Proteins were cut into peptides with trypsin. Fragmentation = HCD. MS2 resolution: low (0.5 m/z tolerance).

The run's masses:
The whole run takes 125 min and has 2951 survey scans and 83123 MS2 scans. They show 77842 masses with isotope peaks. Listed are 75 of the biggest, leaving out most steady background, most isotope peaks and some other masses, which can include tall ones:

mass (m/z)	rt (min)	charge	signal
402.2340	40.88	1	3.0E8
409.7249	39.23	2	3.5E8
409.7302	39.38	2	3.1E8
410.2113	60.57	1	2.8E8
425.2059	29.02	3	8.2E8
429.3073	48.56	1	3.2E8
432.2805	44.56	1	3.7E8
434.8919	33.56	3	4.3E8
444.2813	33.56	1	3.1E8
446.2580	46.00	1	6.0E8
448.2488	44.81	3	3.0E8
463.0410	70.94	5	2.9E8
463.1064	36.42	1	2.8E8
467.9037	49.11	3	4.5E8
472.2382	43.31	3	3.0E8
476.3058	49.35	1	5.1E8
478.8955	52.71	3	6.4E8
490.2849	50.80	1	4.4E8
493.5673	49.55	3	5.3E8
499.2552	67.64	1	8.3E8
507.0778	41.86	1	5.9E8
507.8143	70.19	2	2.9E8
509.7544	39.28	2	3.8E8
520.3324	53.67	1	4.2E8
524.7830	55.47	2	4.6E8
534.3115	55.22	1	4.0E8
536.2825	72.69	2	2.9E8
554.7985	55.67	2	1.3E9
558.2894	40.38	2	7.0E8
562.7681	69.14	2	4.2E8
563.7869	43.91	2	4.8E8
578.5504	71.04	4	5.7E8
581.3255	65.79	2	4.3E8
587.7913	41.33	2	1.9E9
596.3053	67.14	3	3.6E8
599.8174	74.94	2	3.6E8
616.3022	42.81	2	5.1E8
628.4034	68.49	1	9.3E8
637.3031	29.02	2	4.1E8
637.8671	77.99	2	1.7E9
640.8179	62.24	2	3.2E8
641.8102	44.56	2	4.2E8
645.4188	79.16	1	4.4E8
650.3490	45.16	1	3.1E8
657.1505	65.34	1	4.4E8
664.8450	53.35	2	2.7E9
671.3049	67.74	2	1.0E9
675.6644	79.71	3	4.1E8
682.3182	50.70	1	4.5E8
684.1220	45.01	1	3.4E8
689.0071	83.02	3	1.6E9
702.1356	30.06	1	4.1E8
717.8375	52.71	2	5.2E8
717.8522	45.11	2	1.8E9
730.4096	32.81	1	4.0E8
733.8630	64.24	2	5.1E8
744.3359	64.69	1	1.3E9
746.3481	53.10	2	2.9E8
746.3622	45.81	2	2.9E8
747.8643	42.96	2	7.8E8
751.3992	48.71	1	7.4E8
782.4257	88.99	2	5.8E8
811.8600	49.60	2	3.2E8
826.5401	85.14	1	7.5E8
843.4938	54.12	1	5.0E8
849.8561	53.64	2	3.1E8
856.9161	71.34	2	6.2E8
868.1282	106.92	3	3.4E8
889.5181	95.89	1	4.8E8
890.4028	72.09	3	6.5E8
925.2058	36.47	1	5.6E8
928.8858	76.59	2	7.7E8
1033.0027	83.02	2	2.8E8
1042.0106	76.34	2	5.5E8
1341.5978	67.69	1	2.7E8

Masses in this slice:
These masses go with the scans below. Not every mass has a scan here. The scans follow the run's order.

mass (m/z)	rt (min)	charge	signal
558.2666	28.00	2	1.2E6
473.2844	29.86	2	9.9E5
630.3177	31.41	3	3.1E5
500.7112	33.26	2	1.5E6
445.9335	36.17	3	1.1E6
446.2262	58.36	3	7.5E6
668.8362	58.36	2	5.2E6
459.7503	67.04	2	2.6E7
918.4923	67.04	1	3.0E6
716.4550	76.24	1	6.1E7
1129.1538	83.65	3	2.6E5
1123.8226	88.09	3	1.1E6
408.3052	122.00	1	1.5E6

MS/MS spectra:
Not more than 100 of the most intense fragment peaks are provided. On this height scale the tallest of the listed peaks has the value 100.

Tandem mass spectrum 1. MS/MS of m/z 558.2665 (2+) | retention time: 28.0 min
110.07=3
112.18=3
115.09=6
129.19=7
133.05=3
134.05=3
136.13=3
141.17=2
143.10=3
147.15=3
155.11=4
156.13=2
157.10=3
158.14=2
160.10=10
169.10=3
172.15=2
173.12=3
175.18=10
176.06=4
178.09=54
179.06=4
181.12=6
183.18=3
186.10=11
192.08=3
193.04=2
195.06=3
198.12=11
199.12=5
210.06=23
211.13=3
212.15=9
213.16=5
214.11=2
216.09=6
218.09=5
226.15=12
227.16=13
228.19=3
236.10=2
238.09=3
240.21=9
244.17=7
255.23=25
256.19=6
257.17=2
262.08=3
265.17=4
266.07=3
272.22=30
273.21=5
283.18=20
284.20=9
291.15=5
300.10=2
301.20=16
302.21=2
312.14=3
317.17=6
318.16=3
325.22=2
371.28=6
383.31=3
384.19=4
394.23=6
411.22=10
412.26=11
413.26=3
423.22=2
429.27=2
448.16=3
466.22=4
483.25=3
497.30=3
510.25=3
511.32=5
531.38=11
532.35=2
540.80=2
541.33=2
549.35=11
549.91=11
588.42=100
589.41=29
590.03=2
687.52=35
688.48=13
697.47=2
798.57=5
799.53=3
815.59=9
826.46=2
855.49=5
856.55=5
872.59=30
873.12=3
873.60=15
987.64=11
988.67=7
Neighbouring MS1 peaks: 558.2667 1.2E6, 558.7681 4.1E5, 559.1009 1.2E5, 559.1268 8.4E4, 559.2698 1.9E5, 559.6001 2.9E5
Candidates, best first:
1) QDGQVGC[Carbamidomethyl]VPR, probability 0.99
Annotated peaks:
ion	m/z
y1	175.18
y2	272.22
y3	371.28
y4	531.38
y5	588.42
y6	687.52
y7	815.59
y8	872.59
y9	987.64
b2	244.17
b3	301.20
b4	429.27
y2-NH3	255.23
y8-NH3	855.49
b2-H2O	226.15
b2-NH3	227.16
b3-H2O	283.18
b4-H2O	411.22
b4-NH3	412.26
b5-H2O	510.25
b5-NH3	511.32
b8-H2O	826.46
precursor-H2O++	549.35
b4-NH3 M+1	413.26
y4 M+1	532.35
y5 M+1	589.41
y6 M+1	688.48
y9 M+1	988.67

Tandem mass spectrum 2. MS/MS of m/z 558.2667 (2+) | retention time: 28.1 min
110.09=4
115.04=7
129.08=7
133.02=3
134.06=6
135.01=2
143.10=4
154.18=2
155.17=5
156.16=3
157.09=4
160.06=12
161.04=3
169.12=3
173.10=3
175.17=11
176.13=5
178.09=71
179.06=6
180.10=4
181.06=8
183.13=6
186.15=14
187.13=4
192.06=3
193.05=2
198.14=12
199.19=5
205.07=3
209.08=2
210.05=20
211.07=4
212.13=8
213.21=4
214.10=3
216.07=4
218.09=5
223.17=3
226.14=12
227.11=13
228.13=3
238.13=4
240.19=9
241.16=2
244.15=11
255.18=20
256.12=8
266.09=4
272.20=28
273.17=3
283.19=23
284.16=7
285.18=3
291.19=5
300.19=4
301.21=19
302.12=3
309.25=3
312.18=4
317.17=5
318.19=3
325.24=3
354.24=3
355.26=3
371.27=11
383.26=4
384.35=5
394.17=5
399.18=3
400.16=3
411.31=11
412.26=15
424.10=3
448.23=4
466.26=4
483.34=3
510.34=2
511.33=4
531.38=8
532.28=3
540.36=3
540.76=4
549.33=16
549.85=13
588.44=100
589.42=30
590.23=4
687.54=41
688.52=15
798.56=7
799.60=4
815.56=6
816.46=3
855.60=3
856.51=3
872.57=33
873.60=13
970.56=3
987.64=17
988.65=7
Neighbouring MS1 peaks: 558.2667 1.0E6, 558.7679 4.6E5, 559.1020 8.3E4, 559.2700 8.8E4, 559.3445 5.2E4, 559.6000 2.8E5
Same precursor as scan 1 and at about the same time. Recurring here: scan 1's y2, y3, y4, y5, y6, y7, y8 and y9.
Candidates, best first:
1) QDGQVGC[Carbamidomethyl]VPR, probability 0.99
Annotated peaks:
ion	m/z
y1	175.17
y2	272.20
y3	371.27
y4	531.38
y5	588.44
y6	687.54
y7	815.56
y8	872.57
y9	987.64
b2	244.15
b3	301.21
y2-NH3	255.18
y9-NH3	970.56
b2-H2O	226.14
b2-NH3	227.11
b3-H2O	283.19
b4-H2O	411.31
b4-NH3	412.26
b5-H2O	510.34
b5-NH3	511.33
precursor-H2O++	549.33
y4 M+1	532.28
y5 M+1	589.42
y6 M+1	688.52
y8 M+1	873.60
y9 M+1	988.65

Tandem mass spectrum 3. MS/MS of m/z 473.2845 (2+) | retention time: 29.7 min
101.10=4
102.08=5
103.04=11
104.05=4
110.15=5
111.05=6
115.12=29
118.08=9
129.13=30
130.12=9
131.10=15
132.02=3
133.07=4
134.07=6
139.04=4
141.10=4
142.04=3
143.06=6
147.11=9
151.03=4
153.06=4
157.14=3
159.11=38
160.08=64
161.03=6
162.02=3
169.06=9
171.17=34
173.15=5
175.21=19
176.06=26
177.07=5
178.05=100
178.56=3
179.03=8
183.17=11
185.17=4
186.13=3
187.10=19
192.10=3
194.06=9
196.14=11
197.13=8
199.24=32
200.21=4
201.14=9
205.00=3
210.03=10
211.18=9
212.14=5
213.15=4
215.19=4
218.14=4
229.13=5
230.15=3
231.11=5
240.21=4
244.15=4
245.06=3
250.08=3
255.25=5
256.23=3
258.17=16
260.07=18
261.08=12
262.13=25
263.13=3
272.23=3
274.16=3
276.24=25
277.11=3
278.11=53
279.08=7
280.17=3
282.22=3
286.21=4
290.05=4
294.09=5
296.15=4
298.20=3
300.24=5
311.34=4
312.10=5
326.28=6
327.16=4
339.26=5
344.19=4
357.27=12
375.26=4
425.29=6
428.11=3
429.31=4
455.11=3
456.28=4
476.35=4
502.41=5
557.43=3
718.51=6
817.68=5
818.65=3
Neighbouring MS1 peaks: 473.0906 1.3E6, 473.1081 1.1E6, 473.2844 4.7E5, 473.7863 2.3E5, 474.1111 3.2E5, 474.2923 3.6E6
Candidates, best first:
1) KEIVTLDK, probability 0.60
2) KVELTVEK, probability 0.15
3) SVIGLTDIK, probability 0.10
4) another sequence or form, probability 0.15
More than one peptide fits the precursor and some of the fragments.
Annotated peaks for the leading candidate:
ion	m/z
y1	147.11
y2	262.13
y3	375.26
y4	476.35
b2	258.17
y1-H2O	129.13
y2-H2O	244.15
y3-H2O	357.27
b2-H2O	240.21
a1	101.10

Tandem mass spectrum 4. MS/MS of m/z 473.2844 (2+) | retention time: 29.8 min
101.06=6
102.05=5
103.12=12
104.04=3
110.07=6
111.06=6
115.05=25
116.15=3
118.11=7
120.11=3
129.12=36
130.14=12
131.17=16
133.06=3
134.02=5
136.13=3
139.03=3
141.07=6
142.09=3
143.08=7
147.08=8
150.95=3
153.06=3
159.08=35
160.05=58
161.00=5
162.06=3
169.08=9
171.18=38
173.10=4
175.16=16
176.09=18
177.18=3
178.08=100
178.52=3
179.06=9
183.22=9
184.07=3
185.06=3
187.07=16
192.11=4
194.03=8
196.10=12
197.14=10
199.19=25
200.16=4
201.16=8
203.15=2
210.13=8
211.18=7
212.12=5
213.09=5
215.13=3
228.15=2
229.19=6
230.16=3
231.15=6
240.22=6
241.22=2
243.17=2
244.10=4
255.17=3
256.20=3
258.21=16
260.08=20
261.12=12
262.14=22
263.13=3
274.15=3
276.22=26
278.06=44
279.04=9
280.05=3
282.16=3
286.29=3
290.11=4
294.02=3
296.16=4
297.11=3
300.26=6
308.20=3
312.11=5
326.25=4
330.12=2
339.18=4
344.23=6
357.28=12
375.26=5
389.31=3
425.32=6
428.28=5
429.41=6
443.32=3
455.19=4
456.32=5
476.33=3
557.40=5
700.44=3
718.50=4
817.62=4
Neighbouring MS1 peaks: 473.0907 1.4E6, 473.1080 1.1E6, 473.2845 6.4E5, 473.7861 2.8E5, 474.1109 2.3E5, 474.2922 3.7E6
Candidates, best first:
1) KVELTVEK, probability 0.90
Annotated peaks:
ion	m/z
y1	147.08
y2	276.22
y3	375.26
y4	476.33
y6	718.50
b2	228.15
b3	357.28
y1-H2O	129.12
y2-H2O	258.21
b2-H2O	210.13
b3-H2O	339.18
a1	101.06

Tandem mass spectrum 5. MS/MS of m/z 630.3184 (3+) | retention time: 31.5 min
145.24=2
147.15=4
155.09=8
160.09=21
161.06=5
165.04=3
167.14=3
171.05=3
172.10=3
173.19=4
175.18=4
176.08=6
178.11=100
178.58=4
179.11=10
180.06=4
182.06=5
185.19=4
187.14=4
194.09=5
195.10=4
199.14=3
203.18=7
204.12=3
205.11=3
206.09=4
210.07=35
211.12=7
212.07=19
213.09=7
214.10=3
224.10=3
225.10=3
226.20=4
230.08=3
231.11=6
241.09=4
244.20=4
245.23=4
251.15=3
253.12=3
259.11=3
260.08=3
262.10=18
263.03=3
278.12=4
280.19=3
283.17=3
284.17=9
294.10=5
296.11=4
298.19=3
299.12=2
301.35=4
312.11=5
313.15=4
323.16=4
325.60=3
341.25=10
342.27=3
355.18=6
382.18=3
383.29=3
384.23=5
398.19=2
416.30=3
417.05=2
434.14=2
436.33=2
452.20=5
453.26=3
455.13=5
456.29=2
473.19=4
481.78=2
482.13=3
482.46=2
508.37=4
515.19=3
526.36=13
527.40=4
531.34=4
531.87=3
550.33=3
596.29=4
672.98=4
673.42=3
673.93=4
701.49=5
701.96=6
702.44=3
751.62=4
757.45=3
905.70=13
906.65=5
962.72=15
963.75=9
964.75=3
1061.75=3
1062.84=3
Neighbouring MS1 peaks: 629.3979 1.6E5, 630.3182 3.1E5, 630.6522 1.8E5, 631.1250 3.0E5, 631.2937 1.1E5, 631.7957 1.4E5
Candidates, best first:
1) GATEEGPGEVGPGPKPGAGPK, probability 0.99
Annotated peaks:
ion	m/z
y1	147.15
y2	244.20
y3	301.35
y6	526.36
y8	751.62
y10	905.70
y11	962.72
y12	1061.75
y3-NH3	284.17
b3-H2O	212.07
b4-H2O	341.25
y10 M+1	906.65
y11 M+1	963.75

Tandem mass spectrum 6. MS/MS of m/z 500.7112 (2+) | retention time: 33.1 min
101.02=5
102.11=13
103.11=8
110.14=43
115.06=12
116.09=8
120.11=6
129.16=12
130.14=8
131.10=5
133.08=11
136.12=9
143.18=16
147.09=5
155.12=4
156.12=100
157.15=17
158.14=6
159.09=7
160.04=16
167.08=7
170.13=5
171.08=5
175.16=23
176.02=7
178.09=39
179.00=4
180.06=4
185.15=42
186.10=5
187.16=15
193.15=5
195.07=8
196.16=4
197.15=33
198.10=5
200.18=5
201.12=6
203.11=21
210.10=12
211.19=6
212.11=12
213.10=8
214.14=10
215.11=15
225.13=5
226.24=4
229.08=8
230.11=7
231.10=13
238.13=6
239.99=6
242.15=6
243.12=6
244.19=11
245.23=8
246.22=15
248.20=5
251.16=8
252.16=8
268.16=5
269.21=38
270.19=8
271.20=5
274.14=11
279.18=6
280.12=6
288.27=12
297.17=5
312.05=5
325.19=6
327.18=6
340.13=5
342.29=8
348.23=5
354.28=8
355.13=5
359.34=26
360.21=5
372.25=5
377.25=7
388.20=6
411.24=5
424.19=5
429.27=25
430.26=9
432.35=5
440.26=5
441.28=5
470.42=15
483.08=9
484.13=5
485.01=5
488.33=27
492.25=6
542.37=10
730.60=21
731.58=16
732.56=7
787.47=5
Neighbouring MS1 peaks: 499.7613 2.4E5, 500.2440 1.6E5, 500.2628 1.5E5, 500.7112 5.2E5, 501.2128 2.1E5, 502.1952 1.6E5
Candidates, best first:
1) DDNNLC[Carbamidomethyl]LH, probability 0.98
Annotated peaks:
ion	m/z
y1	156.12
y2	269.21
y3	429.27
y4	542.37
b2	231.10
y3-H2O	411.24
b3-H2O	327.18
a2	203.11
immonium H	110.14
y3 M+1	430.26

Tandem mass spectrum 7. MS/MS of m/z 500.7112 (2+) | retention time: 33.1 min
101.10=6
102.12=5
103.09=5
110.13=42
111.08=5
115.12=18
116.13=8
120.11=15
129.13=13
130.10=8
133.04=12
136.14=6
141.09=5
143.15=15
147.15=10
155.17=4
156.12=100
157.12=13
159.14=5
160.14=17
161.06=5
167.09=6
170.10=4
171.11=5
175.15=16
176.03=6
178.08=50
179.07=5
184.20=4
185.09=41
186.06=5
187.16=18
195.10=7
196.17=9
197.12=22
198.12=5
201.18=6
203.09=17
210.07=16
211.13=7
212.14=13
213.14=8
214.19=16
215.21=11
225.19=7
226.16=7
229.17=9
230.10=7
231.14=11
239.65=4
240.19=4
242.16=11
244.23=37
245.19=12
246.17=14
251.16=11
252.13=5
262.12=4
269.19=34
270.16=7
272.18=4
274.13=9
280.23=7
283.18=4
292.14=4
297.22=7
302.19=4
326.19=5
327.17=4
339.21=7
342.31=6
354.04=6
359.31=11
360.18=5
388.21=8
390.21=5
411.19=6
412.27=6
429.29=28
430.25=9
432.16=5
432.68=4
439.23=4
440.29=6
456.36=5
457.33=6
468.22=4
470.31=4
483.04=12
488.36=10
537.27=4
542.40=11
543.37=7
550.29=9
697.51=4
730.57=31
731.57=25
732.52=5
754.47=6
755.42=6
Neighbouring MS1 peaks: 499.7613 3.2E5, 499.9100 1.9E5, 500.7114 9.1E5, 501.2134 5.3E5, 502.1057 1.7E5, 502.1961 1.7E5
The same precursor as scan 6 and at about the same time. Recurring here: scan 6's b2, y1, y2, y3 and y4.
Candidates, best first:
1) DDNNLC[Carbamidomethyl]LH, probability 0.98
Annotated peaks:
ion	m/z
y1	156.12
y2	269.19
y3	429.29
y4	542.40
b2	231.14
y2-H2O	251.16
a2	203.09
immonium H	110.13
y3 M+1	430.25

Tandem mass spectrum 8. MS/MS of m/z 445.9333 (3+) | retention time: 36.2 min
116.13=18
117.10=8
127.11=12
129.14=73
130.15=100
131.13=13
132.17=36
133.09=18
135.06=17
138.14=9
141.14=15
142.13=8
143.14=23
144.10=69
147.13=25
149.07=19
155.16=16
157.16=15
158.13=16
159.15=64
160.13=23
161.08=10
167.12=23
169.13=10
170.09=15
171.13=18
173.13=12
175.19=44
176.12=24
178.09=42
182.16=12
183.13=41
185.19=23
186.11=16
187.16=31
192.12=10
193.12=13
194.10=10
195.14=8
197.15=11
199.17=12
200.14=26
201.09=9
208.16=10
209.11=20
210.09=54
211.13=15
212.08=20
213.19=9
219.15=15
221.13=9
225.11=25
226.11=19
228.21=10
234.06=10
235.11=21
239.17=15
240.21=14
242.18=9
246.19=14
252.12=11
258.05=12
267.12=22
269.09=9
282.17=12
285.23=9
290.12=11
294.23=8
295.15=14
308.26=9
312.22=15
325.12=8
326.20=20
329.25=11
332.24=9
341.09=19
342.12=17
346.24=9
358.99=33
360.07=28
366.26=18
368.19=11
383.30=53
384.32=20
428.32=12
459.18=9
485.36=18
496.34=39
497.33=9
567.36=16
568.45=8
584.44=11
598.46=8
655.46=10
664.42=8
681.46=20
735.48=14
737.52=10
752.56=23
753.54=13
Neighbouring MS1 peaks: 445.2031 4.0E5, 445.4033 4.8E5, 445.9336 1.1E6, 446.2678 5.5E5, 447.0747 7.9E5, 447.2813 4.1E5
Candidates, best first:
1) KVVTGVANALAHR, probability 0.99
Annotated peaks:
ion	m/z
y1	175.19
y2	312.22
y3	383.30
y4	496.34
y5	567.36
y6	681.46
y7	752.56
b2	228.21
b4	428.32
b5	485.36
b6	584.44
b7	655.46
y2-H2O	294.23
y6-NH3	664.42
y3 M+1	384.32
y4 M+1	497.33
y7 M+1	753.54

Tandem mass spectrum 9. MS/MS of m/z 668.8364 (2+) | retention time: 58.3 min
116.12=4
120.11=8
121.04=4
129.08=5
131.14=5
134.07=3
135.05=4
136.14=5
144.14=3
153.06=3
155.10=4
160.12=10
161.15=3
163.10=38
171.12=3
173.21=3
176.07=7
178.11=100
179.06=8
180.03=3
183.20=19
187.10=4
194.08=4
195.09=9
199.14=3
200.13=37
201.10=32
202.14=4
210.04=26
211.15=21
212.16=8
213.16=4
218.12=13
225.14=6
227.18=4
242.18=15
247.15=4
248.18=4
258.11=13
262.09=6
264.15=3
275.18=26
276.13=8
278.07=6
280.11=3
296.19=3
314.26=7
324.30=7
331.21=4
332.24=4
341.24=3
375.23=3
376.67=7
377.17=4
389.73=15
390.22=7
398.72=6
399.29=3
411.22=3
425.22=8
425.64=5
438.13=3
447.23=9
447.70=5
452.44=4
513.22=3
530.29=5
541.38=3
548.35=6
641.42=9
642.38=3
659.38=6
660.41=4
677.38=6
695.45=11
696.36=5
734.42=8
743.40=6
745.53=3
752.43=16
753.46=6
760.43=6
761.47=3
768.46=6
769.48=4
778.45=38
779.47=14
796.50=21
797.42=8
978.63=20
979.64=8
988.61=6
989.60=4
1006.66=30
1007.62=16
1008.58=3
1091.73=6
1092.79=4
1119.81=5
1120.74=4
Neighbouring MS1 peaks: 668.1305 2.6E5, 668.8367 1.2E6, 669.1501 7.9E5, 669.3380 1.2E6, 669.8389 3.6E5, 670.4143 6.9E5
Candidates, best first:
1) HHGSEFTPLLQA, probability 0.99
Annotated peaks:
ion	m/z
y2	218.12
y3	331.21
y5	541.38
b2	275.18
b5	548.35
b6	695.45
b7	796.50
b9	1006.66
b10	1119.81
y2-H2O	200.13
b5-H2O	530.29
b6-H2O	677.38
b7-H2O	778.45
a9	978.63
immonium F	120.11
b6 M+1	696.36
b7-H2O M+1	779.47
b7 M+1	797.42
b9 M+1	1007.62
b10 M+1	1120.74

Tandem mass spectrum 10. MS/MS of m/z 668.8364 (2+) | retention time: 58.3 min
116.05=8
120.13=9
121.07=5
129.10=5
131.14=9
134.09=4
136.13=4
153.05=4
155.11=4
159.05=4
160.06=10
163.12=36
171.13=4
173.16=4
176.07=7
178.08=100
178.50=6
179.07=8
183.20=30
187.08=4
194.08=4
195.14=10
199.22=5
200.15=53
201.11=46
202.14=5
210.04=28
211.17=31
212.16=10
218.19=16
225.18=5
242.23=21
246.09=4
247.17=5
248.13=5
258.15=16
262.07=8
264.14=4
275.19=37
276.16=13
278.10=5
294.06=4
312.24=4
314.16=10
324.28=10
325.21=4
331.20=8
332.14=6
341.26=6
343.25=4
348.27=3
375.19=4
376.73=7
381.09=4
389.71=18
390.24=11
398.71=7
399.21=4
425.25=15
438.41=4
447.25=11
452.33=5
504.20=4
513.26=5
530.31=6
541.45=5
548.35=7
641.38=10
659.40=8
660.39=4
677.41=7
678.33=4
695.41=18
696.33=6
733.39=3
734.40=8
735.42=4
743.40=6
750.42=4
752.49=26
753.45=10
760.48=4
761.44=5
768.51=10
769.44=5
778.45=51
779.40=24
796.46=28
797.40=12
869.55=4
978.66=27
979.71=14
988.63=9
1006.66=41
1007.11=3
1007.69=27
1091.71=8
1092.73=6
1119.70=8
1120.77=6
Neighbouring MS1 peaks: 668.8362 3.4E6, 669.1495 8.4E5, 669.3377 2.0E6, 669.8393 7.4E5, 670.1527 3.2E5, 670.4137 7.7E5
The same precursor as scan 9 and at about the same time. The peaks in common include scan 9's b5, b6, b7, b9, b10, y2, y3 and y5.
Candidates, best first:
1) HHGSEFTPLLQA, probability 0.99
Annotated peaks:
ion	m/z
y2	218.19
y3	331.20
y5	541.45
b2	275.19
b5	548.35
b6	695.41
b7	796.46
b8++	447.25
b9	1006.66
b10	1119.70
y2-H2O	200.15
b2-NH3	258.15
b3-H2O	314.16
b5-H2O	530.31
b6-H2O	677.41
b7-H2O	778.45
a2	247.17
y9-NH3 or b9-H2O	988.63
immonium F	120.13
b6-H2O M+1	678.33
b6 M+1	696.33
b7-H2O M+1	779.40
b7 M+1	797.40
b10 M+1	1120.77

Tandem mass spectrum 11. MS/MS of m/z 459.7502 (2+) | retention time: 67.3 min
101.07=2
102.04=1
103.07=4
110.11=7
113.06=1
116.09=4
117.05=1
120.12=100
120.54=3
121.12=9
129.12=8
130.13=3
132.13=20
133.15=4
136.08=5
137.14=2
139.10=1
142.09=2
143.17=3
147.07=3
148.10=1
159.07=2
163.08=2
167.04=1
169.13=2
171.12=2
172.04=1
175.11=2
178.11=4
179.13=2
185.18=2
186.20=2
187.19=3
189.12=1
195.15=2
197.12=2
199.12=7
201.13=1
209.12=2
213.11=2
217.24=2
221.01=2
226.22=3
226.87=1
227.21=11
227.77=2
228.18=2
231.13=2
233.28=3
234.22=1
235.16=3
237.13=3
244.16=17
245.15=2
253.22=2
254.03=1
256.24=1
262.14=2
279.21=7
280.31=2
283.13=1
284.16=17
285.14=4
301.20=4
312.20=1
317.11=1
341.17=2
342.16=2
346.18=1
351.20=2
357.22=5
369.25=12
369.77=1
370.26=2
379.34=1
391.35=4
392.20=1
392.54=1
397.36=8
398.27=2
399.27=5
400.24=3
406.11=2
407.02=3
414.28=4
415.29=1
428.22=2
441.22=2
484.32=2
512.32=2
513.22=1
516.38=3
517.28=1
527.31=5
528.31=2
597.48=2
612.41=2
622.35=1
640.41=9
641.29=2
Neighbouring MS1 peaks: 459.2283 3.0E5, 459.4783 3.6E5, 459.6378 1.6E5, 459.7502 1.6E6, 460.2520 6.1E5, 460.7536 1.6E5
Candidates, best first:
1) KDPEGLFL, probability 0.98
Annotated peaks:
ion	m/z
y1	132.13
y2	279.21
b2	244.16
b5	527.31
b6	640.41
b2-H2O	226.22
b2-NH3	227.21
immonium F	120.12
b5 M+1	528.31
b6 M+1	641.29

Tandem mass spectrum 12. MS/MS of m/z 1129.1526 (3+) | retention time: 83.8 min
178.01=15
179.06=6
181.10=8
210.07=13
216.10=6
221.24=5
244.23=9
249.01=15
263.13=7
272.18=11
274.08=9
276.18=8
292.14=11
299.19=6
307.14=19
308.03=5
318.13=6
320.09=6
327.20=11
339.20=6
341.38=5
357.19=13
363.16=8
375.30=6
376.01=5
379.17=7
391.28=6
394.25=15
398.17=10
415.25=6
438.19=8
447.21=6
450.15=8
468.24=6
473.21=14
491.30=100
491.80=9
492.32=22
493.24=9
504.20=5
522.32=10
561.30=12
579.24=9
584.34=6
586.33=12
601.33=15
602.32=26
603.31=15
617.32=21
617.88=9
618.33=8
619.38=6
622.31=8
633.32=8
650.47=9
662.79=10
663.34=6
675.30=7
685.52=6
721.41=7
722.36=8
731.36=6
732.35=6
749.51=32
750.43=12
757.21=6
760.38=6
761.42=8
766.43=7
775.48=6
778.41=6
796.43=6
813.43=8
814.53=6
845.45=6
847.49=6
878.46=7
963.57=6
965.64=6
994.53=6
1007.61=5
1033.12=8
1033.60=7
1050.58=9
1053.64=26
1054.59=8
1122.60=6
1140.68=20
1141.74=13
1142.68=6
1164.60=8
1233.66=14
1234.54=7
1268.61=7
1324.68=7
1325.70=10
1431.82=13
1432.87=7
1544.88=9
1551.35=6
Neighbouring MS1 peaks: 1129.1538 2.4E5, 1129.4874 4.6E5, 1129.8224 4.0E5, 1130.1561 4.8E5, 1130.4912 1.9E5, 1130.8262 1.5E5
Candidates, best first:
1) TGIC[Carbamidomethyl]M[Oxidation]AVEGDNC[Carbamidomethyl]VFDGVIYQSGETFQPSC[Carbamidomethyl]K, probability 0.99
Annotated peaks:
ion	m/z
y2	307.14
y3	394.25
y4	491.30
y6	766.43
y9	1053.64
y10	1140.68
y11	1268.61
y12	1431.82
y13	1544.88
b3	272.18
b5	579.24
b6	650.47
b7	749.51
b8	878.46
b10	1050.58
b11	1164.60
b12	1324.68
y5-H2O	601.33
y5-NH3	602.32
y10-H2O	1122.60
b5-H2O	561.30
b7-H2O	731.36
a3	244.23
b7 M+1	750.43
y9 M+1	1054.59
y10 M+1	1141.74
y12 M+1	1432.87

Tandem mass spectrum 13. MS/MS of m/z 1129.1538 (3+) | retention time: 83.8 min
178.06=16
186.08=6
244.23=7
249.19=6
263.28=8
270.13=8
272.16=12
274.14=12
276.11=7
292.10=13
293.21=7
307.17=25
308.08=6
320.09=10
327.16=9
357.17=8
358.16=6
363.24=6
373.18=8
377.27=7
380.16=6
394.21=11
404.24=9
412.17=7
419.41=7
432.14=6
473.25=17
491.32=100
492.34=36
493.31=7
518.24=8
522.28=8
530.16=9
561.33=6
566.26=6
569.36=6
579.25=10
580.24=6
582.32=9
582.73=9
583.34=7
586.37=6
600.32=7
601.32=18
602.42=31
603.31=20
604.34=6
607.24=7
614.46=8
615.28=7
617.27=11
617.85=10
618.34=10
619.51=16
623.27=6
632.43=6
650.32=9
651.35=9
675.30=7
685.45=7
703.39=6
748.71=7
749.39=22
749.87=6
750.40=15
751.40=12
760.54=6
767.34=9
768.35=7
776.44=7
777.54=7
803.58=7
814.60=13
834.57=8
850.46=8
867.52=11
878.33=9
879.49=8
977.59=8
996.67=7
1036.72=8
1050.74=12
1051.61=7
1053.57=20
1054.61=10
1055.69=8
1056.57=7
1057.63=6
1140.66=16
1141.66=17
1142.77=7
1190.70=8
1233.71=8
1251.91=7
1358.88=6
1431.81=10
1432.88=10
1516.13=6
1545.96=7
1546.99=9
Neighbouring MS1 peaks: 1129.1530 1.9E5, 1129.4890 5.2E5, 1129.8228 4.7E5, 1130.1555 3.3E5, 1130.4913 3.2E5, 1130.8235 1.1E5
Same precursor as scan 12 and at about the same time. Shared peaks include that scan's b7, b8, y2, y3, y4, y9, y10 and y12.
Candidates, best first:
1) TGIC[Carbamidomethyl]M[Oxidation]AVEGDNC[Carbamidomethyl]VFDGVIYQSGETFQPSC[Carbamidomethyl]K, probability 0.99
Annotated peaks:
ion	m/z
y2	307.17
y3	394.21
y4	491.32
y5	619.51
y7	867.52
y8	996.67
y9	1053.57
y10	1140.66
y12	1431.81
b3	272.16
b4	432.14
b5	579.25
b6	650.32
b7	749.39
b8	878.33
y3-NH3	377.27
y4-H2O	473.25
y5-H2O	601.32
y5-NH3	602.42
b5-H2O	561.33
b6-H2O	632.43
a3	244.23
a4	404.24
b19-H2O++ or b10	1050.74
y4 M+1	492.34
y9 M+1	1054.61
y12 M+1	1432.88

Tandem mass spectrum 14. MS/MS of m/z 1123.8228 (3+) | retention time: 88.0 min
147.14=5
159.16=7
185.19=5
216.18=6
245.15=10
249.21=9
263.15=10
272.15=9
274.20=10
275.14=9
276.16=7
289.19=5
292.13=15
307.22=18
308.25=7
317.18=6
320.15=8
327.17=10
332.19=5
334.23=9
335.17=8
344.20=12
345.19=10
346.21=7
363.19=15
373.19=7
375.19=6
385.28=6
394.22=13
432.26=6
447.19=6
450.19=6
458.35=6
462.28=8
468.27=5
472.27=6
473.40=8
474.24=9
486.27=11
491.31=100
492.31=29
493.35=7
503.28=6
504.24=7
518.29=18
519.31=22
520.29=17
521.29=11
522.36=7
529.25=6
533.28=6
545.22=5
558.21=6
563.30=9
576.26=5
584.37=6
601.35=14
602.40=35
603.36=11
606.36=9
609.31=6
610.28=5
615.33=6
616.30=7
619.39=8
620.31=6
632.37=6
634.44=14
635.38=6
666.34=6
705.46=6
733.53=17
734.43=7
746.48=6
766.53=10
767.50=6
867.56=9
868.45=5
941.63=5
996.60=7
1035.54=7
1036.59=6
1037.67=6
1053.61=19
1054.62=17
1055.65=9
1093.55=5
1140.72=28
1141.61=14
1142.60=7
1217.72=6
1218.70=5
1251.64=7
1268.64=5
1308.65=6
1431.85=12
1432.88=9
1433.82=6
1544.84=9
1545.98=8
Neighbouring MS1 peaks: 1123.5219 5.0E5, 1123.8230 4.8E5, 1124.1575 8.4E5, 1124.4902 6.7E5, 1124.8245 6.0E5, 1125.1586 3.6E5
Against scan 12, the neutral mass is about 15.99 Da lighter. The peaks in common include that scan's y3, y4, y6, y9, y10, y11, y12 and y13. Shifted by that mass: that scan's b5 to 563.30, b6 to 634.44, b7 to 733.53, b12 to 1308.65.
Candidates, best first:
1) TGIC[Carbamidomethyl]MAVEGDNC[Carbamidomethyl]VFDGVIYQSGETFQPSC[Carbamidomethyl]K, probability 0.99
Annotated peaks:
ion	m/z
y1	147.14
y2	307.22
y3	394.22
y4	491.31
y5	619.39
y6	766.53
y7	867.56
y8	996.60
y9	1053.61
y10	1140.72
y11	1268.64
y12	1431.85
y13	1544.84
b2	159.16
b3	272.15
b4	432.26
b5	563.30
b6	634.44
b7	733.53
b12	1308.65
y4-H2O	473.40
y5-H2O	601.35
y5-NH3	602.40
y9-H2O	1035.54
y11-NH3	1251.64
a6	606.36
y4 M+1	492.31
y5-NH3 M+1	603.36
b6 M+1	635.38
b7 M+1	734.43
y6 M+1	767.50
y7 M+1	868.45
y10 M+1	1141.61
y12 M+1	1432.88
y13 M+1	1545.98

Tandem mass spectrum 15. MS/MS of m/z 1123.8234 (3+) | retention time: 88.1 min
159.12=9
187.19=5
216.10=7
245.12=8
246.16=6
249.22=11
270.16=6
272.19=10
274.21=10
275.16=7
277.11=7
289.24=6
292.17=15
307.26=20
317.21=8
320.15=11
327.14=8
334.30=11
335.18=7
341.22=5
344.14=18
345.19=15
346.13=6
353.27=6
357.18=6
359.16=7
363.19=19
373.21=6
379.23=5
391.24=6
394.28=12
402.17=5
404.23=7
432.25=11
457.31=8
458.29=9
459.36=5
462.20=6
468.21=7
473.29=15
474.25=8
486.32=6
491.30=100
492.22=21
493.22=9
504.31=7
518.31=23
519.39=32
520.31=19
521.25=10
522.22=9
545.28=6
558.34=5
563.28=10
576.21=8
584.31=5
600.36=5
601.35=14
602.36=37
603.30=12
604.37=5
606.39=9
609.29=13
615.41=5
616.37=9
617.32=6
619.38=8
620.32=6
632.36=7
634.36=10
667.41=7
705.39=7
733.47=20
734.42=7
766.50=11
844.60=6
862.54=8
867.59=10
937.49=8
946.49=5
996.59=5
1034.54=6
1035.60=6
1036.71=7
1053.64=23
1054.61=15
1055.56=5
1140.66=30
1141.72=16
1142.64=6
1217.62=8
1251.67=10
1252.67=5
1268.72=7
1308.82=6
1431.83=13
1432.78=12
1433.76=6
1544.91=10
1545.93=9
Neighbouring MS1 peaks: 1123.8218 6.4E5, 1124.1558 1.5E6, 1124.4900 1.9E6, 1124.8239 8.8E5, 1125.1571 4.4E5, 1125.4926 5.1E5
The same precursor as scan 14 and at about the same time. The peaks in common include that scan's y6, y7, y8, y9, y10, y11, y12 and y13.
Candidates, best first:
1) TGIC[Carbamidomethyl]MAVEGDNC[Carbamidomethyl]VFDGVIYQSGETFQPSC[Carbamidomethyl]K, probability 0.99
Annotated peaks:
ion	m/z
y2	307.26
y3	394.28
y4	491.30
y5	619.38
y6	766.50
y7	867.59
y8	996.59
y9	1053.64
y10	1140.66
y11	1268.72
y12	1431.83
y13	1544.91
b2	159.12
b3	272.19
b4	432.25
b5	563.28
b6	634.36
b7	733.47
b8	862.54
b10	1034.54
y2-H2O	289.24
y4-H2O	473.29
y5-H2O	601.35
y5-NH3	602.36
y9-H2O	1035.60
y11-NH3	1251.67
b5-H2O	545.28
b6-H2O	616.37
a6	606.39
y4 M+1	492.22
y5-NH3 M+1	603.30
b7 M+1	734.42
y9 M+1	1054.61
y10 M+1	1141.72
y11-NH3 M+1	1252.67
y12 M+1	1432.78
y13 M+1	1545.93

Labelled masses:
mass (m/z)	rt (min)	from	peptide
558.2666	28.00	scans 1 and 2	QDGQVGC[Carbamidomethyl]VPR
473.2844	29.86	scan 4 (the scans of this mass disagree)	KVELTVEK
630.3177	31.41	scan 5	GATEEGPGEVGPGPKPGAGPK
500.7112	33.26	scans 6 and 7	DDNNLC[Carbamidomethyl]LH
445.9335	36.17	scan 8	KVVTGVANALAHR
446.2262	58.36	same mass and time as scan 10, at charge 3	HHGSEFTPLLQA
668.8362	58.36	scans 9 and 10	HHGSEFTPLLQA
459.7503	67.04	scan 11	KDPEGLFL
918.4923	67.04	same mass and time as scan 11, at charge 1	KDPEGLFL
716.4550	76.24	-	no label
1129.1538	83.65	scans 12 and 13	TGIC[Carbamidomethyl]M[Oxidation]AVEGDNC[Carbamidomethyl]VFDGVIYQSGETFQPSC[Carbamidomethyl]K
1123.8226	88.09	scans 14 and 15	TGIC[Carbamidomethyl]MAVEGDNC[Carbamidomethyl]VFDGVIYQSGETFQPSC[Carbamidomethyl]K
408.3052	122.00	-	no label